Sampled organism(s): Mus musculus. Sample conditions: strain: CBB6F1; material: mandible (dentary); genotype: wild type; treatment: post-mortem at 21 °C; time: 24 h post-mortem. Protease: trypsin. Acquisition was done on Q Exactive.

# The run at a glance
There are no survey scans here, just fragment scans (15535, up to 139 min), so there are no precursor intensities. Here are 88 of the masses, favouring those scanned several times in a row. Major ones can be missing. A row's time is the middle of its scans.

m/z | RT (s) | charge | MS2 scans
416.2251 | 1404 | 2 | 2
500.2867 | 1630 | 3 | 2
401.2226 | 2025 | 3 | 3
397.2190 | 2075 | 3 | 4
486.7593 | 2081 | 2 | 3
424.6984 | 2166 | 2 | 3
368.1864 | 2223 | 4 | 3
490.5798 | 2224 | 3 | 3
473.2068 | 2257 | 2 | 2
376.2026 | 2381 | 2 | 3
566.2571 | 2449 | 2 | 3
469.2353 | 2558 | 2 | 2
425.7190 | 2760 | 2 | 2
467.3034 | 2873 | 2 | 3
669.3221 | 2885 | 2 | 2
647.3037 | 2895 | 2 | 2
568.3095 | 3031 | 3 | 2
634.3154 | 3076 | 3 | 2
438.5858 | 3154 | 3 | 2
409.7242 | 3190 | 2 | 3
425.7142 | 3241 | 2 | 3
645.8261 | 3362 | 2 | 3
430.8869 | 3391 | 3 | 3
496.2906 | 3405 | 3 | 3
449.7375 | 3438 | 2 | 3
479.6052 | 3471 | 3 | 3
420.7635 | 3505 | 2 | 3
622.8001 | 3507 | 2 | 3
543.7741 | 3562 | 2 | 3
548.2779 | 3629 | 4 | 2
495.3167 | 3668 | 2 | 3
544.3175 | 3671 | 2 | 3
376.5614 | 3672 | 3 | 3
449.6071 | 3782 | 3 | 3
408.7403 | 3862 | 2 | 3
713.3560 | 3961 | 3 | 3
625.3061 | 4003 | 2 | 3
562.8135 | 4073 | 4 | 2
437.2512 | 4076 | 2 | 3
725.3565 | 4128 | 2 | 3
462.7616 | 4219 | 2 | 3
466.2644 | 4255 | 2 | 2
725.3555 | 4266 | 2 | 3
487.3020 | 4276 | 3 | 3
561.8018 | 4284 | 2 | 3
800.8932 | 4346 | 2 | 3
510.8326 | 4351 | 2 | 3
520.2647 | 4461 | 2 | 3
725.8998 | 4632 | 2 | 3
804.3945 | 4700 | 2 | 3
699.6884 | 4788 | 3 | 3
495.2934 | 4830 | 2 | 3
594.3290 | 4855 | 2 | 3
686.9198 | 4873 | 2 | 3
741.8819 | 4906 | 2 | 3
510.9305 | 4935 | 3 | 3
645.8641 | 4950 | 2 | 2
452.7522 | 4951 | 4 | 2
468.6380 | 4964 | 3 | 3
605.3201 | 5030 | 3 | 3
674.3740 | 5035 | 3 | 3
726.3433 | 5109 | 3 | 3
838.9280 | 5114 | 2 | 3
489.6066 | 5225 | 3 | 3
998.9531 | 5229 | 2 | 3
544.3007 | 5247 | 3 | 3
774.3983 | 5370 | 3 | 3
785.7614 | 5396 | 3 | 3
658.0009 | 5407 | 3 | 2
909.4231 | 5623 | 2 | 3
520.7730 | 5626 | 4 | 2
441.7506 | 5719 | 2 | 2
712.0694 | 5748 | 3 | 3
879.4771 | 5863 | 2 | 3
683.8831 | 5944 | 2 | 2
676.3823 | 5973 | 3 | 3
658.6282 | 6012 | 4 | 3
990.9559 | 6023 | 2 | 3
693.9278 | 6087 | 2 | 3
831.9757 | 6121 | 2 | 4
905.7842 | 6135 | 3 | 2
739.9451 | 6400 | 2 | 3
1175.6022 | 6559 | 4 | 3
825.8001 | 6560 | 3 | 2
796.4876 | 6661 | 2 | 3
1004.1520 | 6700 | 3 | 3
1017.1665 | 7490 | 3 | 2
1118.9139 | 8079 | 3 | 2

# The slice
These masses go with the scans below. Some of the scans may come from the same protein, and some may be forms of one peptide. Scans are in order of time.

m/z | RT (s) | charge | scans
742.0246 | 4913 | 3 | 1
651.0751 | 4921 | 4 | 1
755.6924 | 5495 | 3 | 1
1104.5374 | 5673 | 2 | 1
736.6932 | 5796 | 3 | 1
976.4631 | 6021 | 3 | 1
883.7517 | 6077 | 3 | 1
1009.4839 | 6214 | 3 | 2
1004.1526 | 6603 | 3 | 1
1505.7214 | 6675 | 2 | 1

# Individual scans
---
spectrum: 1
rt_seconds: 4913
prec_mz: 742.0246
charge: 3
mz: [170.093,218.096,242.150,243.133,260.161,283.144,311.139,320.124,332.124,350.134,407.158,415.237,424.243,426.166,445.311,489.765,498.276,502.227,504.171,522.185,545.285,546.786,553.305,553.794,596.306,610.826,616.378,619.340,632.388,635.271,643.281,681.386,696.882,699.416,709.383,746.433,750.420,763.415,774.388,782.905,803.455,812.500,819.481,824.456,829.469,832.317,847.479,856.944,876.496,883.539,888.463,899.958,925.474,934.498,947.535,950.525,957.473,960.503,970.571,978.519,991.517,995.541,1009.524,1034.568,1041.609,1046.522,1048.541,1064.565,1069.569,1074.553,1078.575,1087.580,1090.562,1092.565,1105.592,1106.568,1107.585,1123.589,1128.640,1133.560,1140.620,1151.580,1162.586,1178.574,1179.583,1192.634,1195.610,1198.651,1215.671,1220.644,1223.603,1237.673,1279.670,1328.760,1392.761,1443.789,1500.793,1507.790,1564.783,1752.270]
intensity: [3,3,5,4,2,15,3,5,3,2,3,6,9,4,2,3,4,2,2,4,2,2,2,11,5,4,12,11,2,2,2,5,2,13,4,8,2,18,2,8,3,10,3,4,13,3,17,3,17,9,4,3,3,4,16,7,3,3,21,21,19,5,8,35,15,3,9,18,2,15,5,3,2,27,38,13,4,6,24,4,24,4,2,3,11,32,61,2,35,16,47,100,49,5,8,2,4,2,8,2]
Assigned peaks:
445.311 y4
616.378 y6 +GN
763.415 y7 +M(ox)
876.496 y8 +I
947.535 y9 +A
1034.568 y10 +S
1105.592 y11 +A
553.305 y11++
1192.634 y12 +S
1279.670 y13 +S
1392.761 y14 +L
696.882 y14++
1507.790 y15 +D
1564.783 y16 +G
782.905 y16++
899.958 y18++ +SF
957.473 y19++ +D
311.139 b2 +YF
426.166 b3 +D
832.317 b7
699.416 y7-CH4SO
812.500 y8-CH4SO
883.539 y9-CH4SO
970.571 y10-CH4SO
1041.609 y11-CH4SO
1087.580 y11-H2O
1128.640 y12-CH4SO
1215.671 y13-CH4SO
1328.760 y14-CH4SO
1443.789 y15-CH4SO
774.388 y16-NH3++
925.474 y19-CH4SO++
283.144 a2
320.124 int. FGD
332.124 int. FDS-H2O
350.134 int. FDS
407.158 int. DSFG
Peptide candidates:
1. YFDSFGDLSSASAIM(ox)GNAKVK (confidence 0.99)

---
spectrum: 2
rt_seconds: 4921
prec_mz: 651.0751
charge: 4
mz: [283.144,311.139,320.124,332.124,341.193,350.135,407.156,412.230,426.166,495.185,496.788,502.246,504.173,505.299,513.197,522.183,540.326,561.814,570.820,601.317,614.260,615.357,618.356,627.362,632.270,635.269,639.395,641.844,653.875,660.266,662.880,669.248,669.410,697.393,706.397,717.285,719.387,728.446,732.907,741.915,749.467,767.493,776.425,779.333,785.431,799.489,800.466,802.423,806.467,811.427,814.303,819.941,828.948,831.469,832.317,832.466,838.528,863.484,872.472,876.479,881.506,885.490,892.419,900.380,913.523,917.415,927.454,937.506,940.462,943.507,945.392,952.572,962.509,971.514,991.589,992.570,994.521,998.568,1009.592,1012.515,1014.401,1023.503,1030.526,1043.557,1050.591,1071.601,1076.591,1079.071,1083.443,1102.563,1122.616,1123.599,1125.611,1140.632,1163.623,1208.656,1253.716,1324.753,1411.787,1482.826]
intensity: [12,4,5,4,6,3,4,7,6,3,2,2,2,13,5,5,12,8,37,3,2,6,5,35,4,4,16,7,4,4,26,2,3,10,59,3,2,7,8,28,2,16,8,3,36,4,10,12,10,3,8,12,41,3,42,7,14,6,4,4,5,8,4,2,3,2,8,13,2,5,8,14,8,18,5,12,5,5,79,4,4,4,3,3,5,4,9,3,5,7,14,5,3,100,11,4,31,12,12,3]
Compared with scan 1, the neutral mass is about 377.22 Da heavier. Shared peaks include scan 1's b2, b3 and b7. Moved by the same mass: that scan's y7 to 1140.632 (y11 here), y8 to 1253.716 (y12 here), y9 to 1324.753 (y13 here), y10 to 1411.787 (y14 here), y11 to 1482.826 (y15 here).
Assigned peaks:
341.193 y3 +HGK
412.230 y4 +A
540.326 y5 +K
639.395 y6 +V
767.493 y7 +K
838.528 y8 +A
952.572 y9 +N
1009.592 y10 +G
505.299 y10++
1140.632 y11 +M
570.820 y11++
1253.716 y12 +I
627.362 y12++
1324.753 y13 +A
662.880 y13++
1411.787 y14 +S
706.397 y14++
1482.826 y15 +A
741.915 y15++
785.431 y16++ +S
828.948 y17++ +S
885.490 y18++ +L
971.514 y20++ +GD
311.139 b2 +YF
426.166 b3 +D
513.197 b4 +S
660.266 b5 +F
717.285 b6 +G
832.317 b7 +D
945.392 b8 +L
992.570 y10-NH3
496.788 y10-NH3++
1123.599 y11-NH3
697.393 y14-H2O++
732.907 y15-H2O++
776.425 y16-H2O++
819.941 y17-H2O++
876.479 y18-H2O++
962.509 y20-H2O++
495.185 b4-H2O
814.303 b7-H2O
283.144 a2
632.270 a5
320.124 int. FGD
332.124 int. FDS-H2O
350.135 int. FDS
407.156 int. DSFG
Peptide candidates:
1. YFDSFGDLSSASAIMGNAKVKAHGK (confidence 0.99)

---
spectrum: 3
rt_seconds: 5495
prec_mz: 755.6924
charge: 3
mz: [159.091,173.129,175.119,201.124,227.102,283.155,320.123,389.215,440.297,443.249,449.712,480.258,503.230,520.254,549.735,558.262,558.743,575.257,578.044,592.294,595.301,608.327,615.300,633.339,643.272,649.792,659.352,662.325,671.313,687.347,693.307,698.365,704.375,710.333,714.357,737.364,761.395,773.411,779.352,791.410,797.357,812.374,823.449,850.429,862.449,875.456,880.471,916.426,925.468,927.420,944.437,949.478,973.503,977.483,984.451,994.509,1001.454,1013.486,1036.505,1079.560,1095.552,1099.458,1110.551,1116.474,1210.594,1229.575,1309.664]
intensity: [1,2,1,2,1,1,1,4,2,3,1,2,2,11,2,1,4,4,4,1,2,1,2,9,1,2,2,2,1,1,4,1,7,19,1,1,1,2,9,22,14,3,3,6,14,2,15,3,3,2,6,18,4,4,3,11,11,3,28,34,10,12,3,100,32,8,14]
Assigned peaks:
389.215 y4
520.254 y5 +M
633.339 y6 +I
704.375 y7 +A
791.410 y8 +S
862.449 y9 +A
949.478 y10 +S
1036.505 y11 +S
595.301 b4
710.333 b5 +D
797.357 b6 +S
944.437 b7 +F
1001.454 b8 +G
1116.474 b9 +D
558.743 b9++
1229.575 b10 +L
201.124 y2-NH3
503.230 y5-NH3
687.347 y7-NH3
773.411 y8-H2O
693.307 b5-NH3
779.352 b6-H2O
1099.458 b9-NH3
549.735 b9-H2O++
649.792 b11-H2O++
320.123 int. FGD
Peptide candidates:
1. QRYFDSFGDLSSASAIMGNAK (confidence 0.95)

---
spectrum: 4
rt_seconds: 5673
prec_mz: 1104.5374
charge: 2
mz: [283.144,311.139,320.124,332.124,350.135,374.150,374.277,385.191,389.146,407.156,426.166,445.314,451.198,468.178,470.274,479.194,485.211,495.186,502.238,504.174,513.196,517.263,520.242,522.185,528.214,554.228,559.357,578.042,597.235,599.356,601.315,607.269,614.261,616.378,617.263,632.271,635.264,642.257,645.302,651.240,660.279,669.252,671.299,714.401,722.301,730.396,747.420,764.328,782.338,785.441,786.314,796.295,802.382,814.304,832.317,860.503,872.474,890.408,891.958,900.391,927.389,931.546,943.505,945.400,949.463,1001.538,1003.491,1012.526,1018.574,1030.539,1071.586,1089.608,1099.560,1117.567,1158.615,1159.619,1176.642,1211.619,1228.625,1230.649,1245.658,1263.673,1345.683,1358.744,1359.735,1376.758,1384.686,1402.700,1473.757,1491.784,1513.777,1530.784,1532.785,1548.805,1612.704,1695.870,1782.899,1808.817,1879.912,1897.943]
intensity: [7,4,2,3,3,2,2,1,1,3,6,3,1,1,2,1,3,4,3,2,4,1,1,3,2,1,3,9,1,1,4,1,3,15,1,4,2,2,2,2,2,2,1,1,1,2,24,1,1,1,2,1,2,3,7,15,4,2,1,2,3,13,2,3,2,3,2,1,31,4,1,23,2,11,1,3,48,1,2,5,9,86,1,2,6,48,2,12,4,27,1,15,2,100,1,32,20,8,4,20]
Relative to scan 1, the neutral mass is about 15.99 Da lighter. Shared peaks include that scan's b2, b3, b7, y4 and y6. Moved by the same mass: that scan's y7 to 747.420, y8 to 860.503, y9 to 931.546, y10 to 1018.574, y11 to 1089.608.
Assigned peaks:
374.277 y3 +KVK
445.314 y4 +A
559.357 y5 +N
616.378 y6 +G
747.420 y7 +M
860.503 y8 +I
931.546 y9 +A
1018.574 y10 +S
1089.608 y11 +A
1176.642 y12 +S
1263.673 y13 +S
1376.758 y14 +L
1491.784 y15 +D
1548.805 y16 +G
1695.870 y17 +F
1782.899 y18 +S
891.958 y18++
1897.943 y19 +D
949.463 y19++
311.139 b2 +YF
426.166 b3 +D
513.196 b4 +S
832.317 b7 +FGD
945.400 b8 +L
599.356 y6-NH3
730.396 y7-NH3
1001.538 y10-NH3
1159.619 y12-NH3
1245.658 y13-H2O
1358.744 y14-H2O
1359.735 y14-NH3
1530.784 y16-H2O
1879.912 y19-H2O
495.186 b4-H2O
642.257 b5-H2O
814.304 b7-H2O
927.389 b8-H2O
283.144 a2
320.124 int. FGD
332.124 int. FDS-H2O
350.135 int. FDS
374.150 int. MGNA
407.156 int. DSFG
Peptide candidates:
1. YFDSFGDLSSASAIMGNAKVK (confidence 0.99)

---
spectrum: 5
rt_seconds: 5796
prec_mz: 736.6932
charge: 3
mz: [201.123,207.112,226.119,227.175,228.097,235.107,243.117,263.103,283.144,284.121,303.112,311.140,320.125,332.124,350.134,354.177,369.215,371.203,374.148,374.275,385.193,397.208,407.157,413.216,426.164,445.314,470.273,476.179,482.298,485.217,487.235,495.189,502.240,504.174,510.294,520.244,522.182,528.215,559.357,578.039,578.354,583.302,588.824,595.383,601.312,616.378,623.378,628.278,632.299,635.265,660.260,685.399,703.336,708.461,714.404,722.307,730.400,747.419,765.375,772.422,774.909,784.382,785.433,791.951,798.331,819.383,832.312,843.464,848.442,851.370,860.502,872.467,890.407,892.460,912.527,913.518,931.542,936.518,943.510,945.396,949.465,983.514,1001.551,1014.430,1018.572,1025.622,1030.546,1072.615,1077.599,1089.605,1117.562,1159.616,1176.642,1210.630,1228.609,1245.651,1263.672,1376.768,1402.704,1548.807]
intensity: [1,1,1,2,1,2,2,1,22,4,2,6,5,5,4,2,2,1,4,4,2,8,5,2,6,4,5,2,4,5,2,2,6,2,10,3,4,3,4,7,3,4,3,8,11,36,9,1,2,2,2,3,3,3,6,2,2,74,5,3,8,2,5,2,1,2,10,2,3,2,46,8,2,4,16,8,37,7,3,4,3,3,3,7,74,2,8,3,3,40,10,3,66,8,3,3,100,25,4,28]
The same neutral mass as scan 4, in a different charge state, but 2 min later. Recurring here: that scan's y9, y10, y11, y12, y13, y14, y16 and y19++.
Assigned peaks:
374.275 y3 +KVK
445.314 y4 +A
559.357 y5 +N
616.378 y6 +G
747.419 y7 +M
860.502 y8 +I
931.542 y9 +A
1018.572 y10 +S
1089.605 y11 +A
1176.642 y12 +S
588.824 y12++
1263.672 y13 +S
1376.768 y14 +L
1548.807 y16 +GD
774.909 y16++
848.442 y17++ +F
949.465 y19++ +DS
311.140 b2 +YF
426.164 b3 +D
660.260 b5 +SF
832.312 b7 +GD
945.396 b8 +L
1001.551 y10-NH3
1159.616 y12-NH3
495.189 b4-H2O
1014.430 b9-H2O
283.144 a2
201.123 int. LS
207.112 int. SF-CO
235.107 int. SF
263.103 int. FD
303.112 int. MGN
320.125 int. FGD
332.124 int. FDS-H2O
350.134 int. FDS
371.203 int. GNAK
374.148 int. MGNA
407.157 int. DSFG
Peptide candidates:
1. YFDSFGDLSSASAIMGNAKVK (confidence 0.99)

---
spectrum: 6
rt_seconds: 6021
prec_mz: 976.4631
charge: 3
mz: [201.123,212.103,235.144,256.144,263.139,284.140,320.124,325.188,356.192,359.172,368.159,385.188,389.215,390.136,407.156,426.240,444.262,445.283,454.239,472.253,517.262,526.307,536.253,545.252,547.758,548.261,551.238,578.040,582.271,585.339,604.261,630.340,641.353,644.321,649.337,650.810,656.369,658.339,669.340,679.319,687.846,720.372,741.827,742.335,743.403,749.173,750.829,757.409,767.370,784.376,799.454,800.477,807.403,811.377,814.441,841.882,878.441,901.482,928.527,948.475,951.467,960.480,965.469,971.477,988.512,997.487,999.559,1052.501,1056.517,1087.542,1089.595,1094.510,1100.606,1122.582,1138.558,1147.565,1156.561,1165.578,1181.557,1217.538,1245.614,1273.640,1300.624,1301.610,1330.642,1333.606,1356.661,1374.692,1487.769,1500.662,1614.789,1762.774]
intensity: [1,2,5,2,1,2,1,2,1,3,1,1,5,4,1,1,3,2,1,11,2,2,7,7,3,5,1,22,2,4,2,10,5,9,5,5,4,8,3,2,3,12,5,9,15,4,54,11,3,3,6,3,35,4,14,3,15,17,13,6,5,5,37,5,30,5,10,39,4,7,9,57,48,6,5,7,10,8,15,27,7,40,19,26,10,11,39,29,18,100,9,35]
Assigned peaks:
389.215 y4
536.253 y5 +M(ox)
649.337 y6 +I
720.372 y7 +A
807.403 y8 +S
878.441 y9 +A
965.469 y10 +S
1052.501 y11 +S
1165.578 y12 +L
263.139 b2 +VY
1356.661 b10
1762.774 b14
201.123 y2-NH3
472.253 y5-CH4SO
585.339 y6-CH4SO
656.369 y7-CH4SO
743.403 y8-CH4SO
814.441 y9-CH4SO
988.512 y11-CH4SO
1147.565 y12-H2O
1273.640 y14-CH4SO
235.144 a2
320.124 int. FGD
385.188 int. PWT
407.156 int. DSFG
582.271 int. RYFD
Peptide candidates:
1. VYPWTQRYFDSFGDLSSASAIM(ox)GNAK (confidence 0.90)

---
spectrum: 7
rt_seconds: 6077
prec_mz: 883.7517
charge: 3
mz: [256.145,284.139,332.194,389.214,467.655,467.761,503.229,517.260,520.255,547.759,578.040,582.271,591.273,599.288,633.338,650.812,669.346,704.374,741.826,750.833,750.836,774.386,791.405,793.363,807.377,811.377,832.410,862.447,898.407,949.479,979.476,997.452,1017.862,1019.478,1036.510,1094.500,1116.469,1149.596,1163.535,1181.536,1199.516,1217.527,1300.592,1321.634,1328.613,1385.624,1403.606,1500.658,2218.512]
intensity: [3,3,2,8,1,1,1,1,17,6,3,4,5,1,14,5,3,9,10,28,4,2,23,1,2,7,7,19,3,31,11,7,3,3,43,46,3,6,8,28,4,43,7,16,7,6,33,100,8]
Relative to scan 3, this peptide measures about 384.18 Da heavier. Recurring here: scan 3's y4, y5, y6, y7, y8, y9, y10 and y11. Shifted by that mass: scan 3's b4 to 979.476 (b7 here), b5 to 1094.500 (b8 here), b6 to 1181.536 (b9 here), b7 to 1328.613 (b10 here), b8 to 1385.624 (b11 here).
Assigned peaks:
332.194 y3 +NAK
389.214 y4 +G
520.255 y5 +M
633.338 y6 +I
704.374 y7 +A
791.405 y8 +S
862.447 y9 +A
949.479 y10 +S
1036.510 y11 +S
1149.596 y12 +L
1321.634 y14 +GD
284.139 b2 +PW
669.346 b5 +TQR
832.410 b6 +Y
979.476 b7 +F
1094.500 b8 +D
547.759 b8++
1181.536 b9 +S
591.273 b9++
1328.613 b10 +F
1385.624 b11 +G
1500.658 b12 +D
750.833 b12++
807.377 b13++ +L
503.229 y5-NH3
774.386 y8-NH3
1019.478 y11-NH3
1163.535 b9-H2O
582.271 b9-H2O++
741.826 b12-H2O++
256.145 a2
Peptide candidates:
1. PWTQRYFDSFGDLSSASAIMGNAK (confidence 0.99)

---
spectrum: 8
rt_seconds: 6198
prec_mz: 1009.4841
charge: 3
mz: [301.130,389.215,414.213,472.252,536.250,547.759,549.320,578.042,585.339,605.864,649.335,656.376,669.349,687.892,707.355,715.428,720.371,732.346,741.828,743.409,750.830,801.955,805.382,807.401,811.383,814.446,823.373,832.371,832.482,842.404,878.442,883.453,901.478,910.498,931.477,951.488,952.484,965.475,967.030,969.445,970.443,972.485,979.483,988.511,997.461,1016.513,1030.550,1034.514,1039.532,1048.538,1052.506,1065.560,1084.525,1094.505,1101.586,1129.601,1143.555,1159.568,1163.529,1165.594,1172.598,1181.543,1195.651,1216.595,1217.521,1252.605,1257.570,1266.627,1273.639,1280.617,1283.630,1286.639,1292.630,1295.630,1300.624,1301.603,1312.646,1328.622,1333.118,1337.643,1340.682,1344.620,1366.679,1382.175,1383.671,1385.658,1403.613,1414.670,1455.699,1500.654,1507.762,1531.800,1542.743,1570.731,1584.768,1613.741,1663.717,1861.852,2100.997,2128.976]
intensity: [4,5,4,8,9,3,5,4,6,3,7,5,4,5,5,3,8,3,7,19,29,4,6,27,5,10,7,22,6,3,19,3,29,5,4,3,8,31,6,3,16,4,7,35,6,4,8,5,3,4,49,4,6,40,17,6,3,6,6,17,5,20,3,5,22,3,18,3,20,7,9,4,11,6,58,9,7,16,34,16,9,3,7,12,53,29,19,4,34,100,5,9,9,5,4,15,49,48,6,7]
Against scan 6, the neutral mass is about 99.06 Da heavier. The peaks in common include that scan's y5, y6, y7, y8, y9, y10, y11 and y12. Shifted by that mass: scan 6's b10 to 1455.699 (b11 here), b14 to 1861.852 (b15 here).
Assigned peaks:
389.215 y4
536.250 y5 +M(ox)
649.335 y6 +I
720.371 y7 +A
807.401 y8 +S
878.442 y9 +A
965.475 y10 +S
1052.506 y11 +S
1165.594 y12 +L
1280.617 y13 +D
1337.643 y14 +G
1333.118 y24++
1030.550 b8
1340.682 b10 +YF
1455.699 b11 +D
1542.743 b12 +S
1861.852 b15 +FGD
472.252 y5-CH4SO
585.339 y6-CH4SO
656.376 y7-CH4SO
743.409 y8-CH4SO
814.446 y9-CH4SO
901.478 y10-CH4SO
988.511 y11-CH4SO
1101.586 y12-CH4SO
1273.639 y14-CH4SO
669.349 int. PWTQR
Peptide candidates:
1. VVYPWTQRYFDSFGDLSSASAIM(ox)GNAK (confidence 0.99)

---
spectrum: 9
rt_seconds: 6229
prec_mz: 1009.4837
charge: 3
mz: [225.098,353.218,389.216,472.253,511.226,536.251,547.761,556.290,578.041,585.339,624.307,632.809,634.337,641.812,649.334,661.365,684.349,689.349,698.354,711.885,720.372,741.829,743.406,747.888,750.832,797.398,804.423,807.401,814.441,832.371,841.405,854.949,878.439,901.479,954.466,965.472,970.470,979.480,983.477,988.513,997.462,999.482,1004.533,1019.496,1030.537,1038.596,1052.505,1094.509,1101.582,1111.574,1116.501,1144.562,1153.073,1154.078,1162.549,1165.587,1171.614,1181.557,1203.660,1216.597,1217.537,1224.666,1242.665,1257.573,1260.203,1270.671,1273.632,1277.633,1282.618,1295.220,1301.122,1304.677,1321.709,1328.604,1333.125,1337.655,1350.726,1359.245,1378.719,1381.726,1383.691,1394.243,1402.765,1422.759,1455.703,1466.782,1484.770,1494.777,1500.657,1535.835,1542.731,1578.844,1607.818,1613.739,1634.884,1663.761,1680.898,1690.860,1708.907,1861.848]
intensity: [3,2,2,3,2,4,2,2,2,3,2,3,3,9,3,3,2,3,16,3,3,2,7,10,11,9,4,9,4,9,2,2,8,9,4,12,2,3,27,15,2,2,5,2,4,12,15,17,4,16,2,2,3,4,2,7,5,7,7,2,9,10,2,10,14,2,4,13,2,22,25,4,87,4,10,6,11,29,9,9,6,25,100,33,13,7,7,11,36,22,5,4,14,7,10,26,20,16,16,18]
Same precursor as scan 8. The peaks in common include scan 8's y6, y7, y8, y9, y10, y11, y12 and y24++.
Assigned peaks:
389.216 y4
536.251 y5 +M(ox)
649.334 y6 +I
720.372 y7 +A
807.401 y8 +S
878.439 y9 +A
965.472 y10 +S
1052.505 y11 +S
1165.587 y12 +L
1333.125 y24++
1030.537 b8
1455.703 b11 +YFD
1542.731 b12 +S
1861.848 b15 +FGD
472.253 y5-CH4SO
585.339 y6-CH4SO
743.406 y8-CH4SO
814.441 y9-CH4SO
901.479 y10-CH4SO
1273.632 y14-CH4SO
1301.122 y24-CH4SO++
Peptide candidates:
1. VVYPWTQRYFDSFGDLSSASAIM(ox)GNAK (confidence 0.90)

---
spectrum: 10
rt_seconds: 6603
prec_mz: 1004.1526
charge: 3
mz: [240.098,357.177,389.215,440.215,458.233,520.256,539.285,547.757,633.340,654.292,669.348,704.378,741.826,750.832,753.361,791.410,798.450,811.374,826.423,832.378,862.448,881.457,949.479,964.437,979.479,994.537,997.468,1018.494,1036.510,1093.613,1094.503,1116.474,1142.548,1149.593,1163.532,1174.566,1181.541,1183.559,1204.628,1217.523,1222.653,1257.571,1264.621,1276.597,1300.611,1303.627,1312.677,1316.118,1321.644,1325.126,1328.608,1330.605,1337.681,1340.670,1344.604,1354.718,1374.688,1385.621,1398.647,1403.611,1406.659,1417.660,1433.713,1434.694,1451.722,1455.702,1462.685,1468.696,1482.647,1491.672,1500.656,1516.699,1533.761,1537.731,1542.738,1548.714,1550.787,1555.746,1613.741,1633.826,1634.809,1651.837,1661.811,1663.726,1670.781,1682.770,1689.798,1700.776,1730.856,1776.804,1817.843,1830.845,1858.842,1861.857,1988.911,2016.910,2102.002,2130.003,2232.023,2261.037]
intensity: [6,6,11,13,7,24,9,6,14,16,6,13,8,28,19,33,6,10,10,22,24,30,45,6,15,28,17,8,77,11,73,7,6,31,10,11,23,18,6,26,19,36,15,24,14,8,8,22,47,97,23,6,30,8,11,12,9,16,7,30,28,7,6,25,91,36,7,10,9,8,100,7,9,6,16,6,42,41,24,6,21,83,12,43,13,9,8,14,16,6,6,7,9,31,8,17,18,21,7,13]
Relative to scan 9, this peptide measures about 15.99 Da lighter. Shared peaks include that scan's b11, b12, b15 and y4. Moved by the same mass: scan 9's y5 to 520.256, y6 to 633.340, y7 to 704.378, y8 to 791.410, y9 to 862.448.
Assigned peaks:
389.215 y4
520.256 y5 +M
633.340 y6 +I
704.378 y7 +A
791.410 y8 +S
862.448 y9 +A
949.479 y10 +S
1036.510 y11 +S
1149.593 y12 +L
1264.621 y13 +D
1321.644 y14 +G
1555.746 y16 +SF
1670.781 y17 +D
1817.843 y18 +F
1183.559 y22++
1276.597 y23++ +W
1325.126 y24++ +P
1406.659 y25++ +Y
1340.670 b10
1455.702 b11 +D
1542.738 b12 +S
1689.798 b13 +F
1861.857 b15 +GD
1018.494 y11-H2O
1303.627 y14-H2O
1537.731 y16-H2O
1316.118 y24-H2O++
1312.677 a10
1661.811 a13
669.348 int. PWTQR
Peptide candidates:
1. VVYPWTQRYFDSFGDLSSASAIMGNAK (confidence 0.99)

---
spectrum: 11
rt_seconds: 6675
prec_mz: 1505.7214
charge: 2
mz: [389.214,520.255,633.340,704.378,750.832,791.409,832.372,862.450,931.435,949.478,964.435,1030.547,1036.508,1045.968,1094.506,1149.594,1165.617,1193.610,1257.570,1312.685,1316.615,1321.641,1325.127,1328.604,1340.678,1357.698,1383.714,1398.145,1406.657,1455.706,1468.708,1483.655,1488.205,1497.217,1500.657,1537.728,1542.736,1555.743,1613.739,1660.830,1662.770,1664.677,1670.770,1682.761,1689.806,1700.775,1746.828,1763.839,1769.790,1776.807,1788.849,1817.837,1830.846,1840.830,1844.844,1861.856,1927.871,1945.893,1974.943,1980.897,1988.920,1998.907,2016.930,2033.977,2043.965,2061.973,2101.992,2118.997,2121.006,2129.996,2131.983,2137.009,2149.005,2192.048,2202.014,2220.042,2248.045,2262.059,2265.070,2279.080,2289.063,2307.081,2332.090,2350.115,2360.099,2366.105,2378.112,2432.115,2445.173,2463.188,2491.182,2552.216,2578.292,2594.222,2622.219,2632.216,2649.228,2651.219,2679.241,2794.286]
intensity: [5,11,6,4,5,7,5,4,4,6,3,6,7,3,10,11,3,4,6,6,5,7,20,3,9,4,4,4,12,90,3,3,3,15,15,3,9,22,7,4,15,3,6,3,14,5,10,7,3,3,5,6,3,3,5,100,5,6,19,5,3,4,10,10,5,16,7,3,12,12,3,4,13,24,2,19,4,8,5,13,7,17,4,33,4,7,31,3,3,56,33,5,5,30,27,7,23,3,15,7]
The same neutral mass as scan 10, in a different charge state. The peaks in common include scan 10's y11, y12, y14, y16, y17, y18, y24++ and y25++.
Assigned peaks:
389.214 y4
520.255 y5 +M
633.340 y6 +I
704.378 y7 +A
791.409 y8 +S
862.450 y9 +A
949.478 y10 +S
1036.508 y11 +S
1149.594 y12 +L
1321.641 y14 +GD
1468.708 y15 +F
1555.743 y16 +S
1670.770 y17 +D
1817.837 y18 +F
1980.897 y19 +Y
2137.009 y20 +R
2265.070 y21 +Q
2366.105 y22 +T
2649.228 y24 +PW
1325.127 y24++
1406.657 y25++ +Y
1030.547 b8
1193.610 b9 +Y
1340.678 b10 +F
1455.706 b11 +D
1542.736 b12 +S
1689.806 b13 +F
1746.828 b14 +G
1861.856 b15 +D
931.435 b15++
1974.943 b16 +L
2061.973 b17 +S
2149.005 b18 +S
2220.042 b19 +A
2307.081 b20 +S
2378.112 b21 +A
2491.182 b22 +I
2622.219 b23 +M
2679.241 b24 +G
1537.728 y16-H2O
2118.997 y20-H2O
2248.045 y21-NH3
2632.216 y24-NH3
1316.615 y24-NH3++
2794.286 y25-H2O
1398.145 y25-NH3++
1844.844 b15-NH3
2043.965 b17-H2O
2131.983 b18-NH3
2202.014 b19-H2O
2289.063 b20-H2O
2360.099 b21-H2O
1165.617 a9
1312.685 a10
2033.977 a17
2121.006 a18
2192.048 a19
2279.080 a20
2350.115 a21
2463.188 a22
1497.217 prec-NH3++
Peptide candidates:
1. VVYPWTQRYFDSFGDLSSASAIMGNAK (confidence 0.99)

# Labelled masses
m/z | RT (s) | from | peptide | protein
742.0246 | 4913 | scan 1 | YFDSFGDLSSASAIM(ox)GNAKVK | Hbb-b1 (or a close relative)
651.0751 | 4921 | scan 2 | YFDSFGDLSSASAIMGNAKVKAHGK | Hbb-b1 (or a close relative)
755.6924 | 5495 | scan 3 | QRYFDSFGDLSSASAIMGNAK | Hbb-b1 (or a close relative)
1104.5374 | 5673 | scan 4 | YFDSFGDLSSASAIMGNAKVK | Hbb-b1 (or a close relative)
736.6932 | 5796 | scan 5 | YFDSFGDLSSASAIMGNAKVK | Hbb-b1 (or a close relative)
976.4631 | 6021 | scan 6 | VYPWTQRYFDSFGDLSSASAIM(ox)GNAK | Hbb-b1 (or a close relative)
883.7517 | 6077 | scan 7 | PWTQRYFDSFGDLSSASAIMGNAK | Hbb-b1 (or a close relative)
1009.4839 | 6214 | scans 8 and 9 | VVYPWTQRYFDSFGDLSSASAIM(ox)GNAK | Hbb-b1 (or a close relative)
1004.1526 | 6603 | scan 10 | VVYPWTQRYFDSFGDLSSASAIMGNAK | Hbb-b1 (or a close relative)
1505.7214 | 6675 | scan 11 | VVYPWTQRYFDSFGDLSSASAIMGNAK | Hbb-b1 (or a close relative)

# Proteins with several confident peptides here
- Scans 1, 2, 3, 4, 5, 6, 7, 8, 9, 10 and 11: 6 peptides of Hemoglobin subunit beta-1 (Hbb-b1, P02088). These scans cover residues 34-66 of its 147 residues.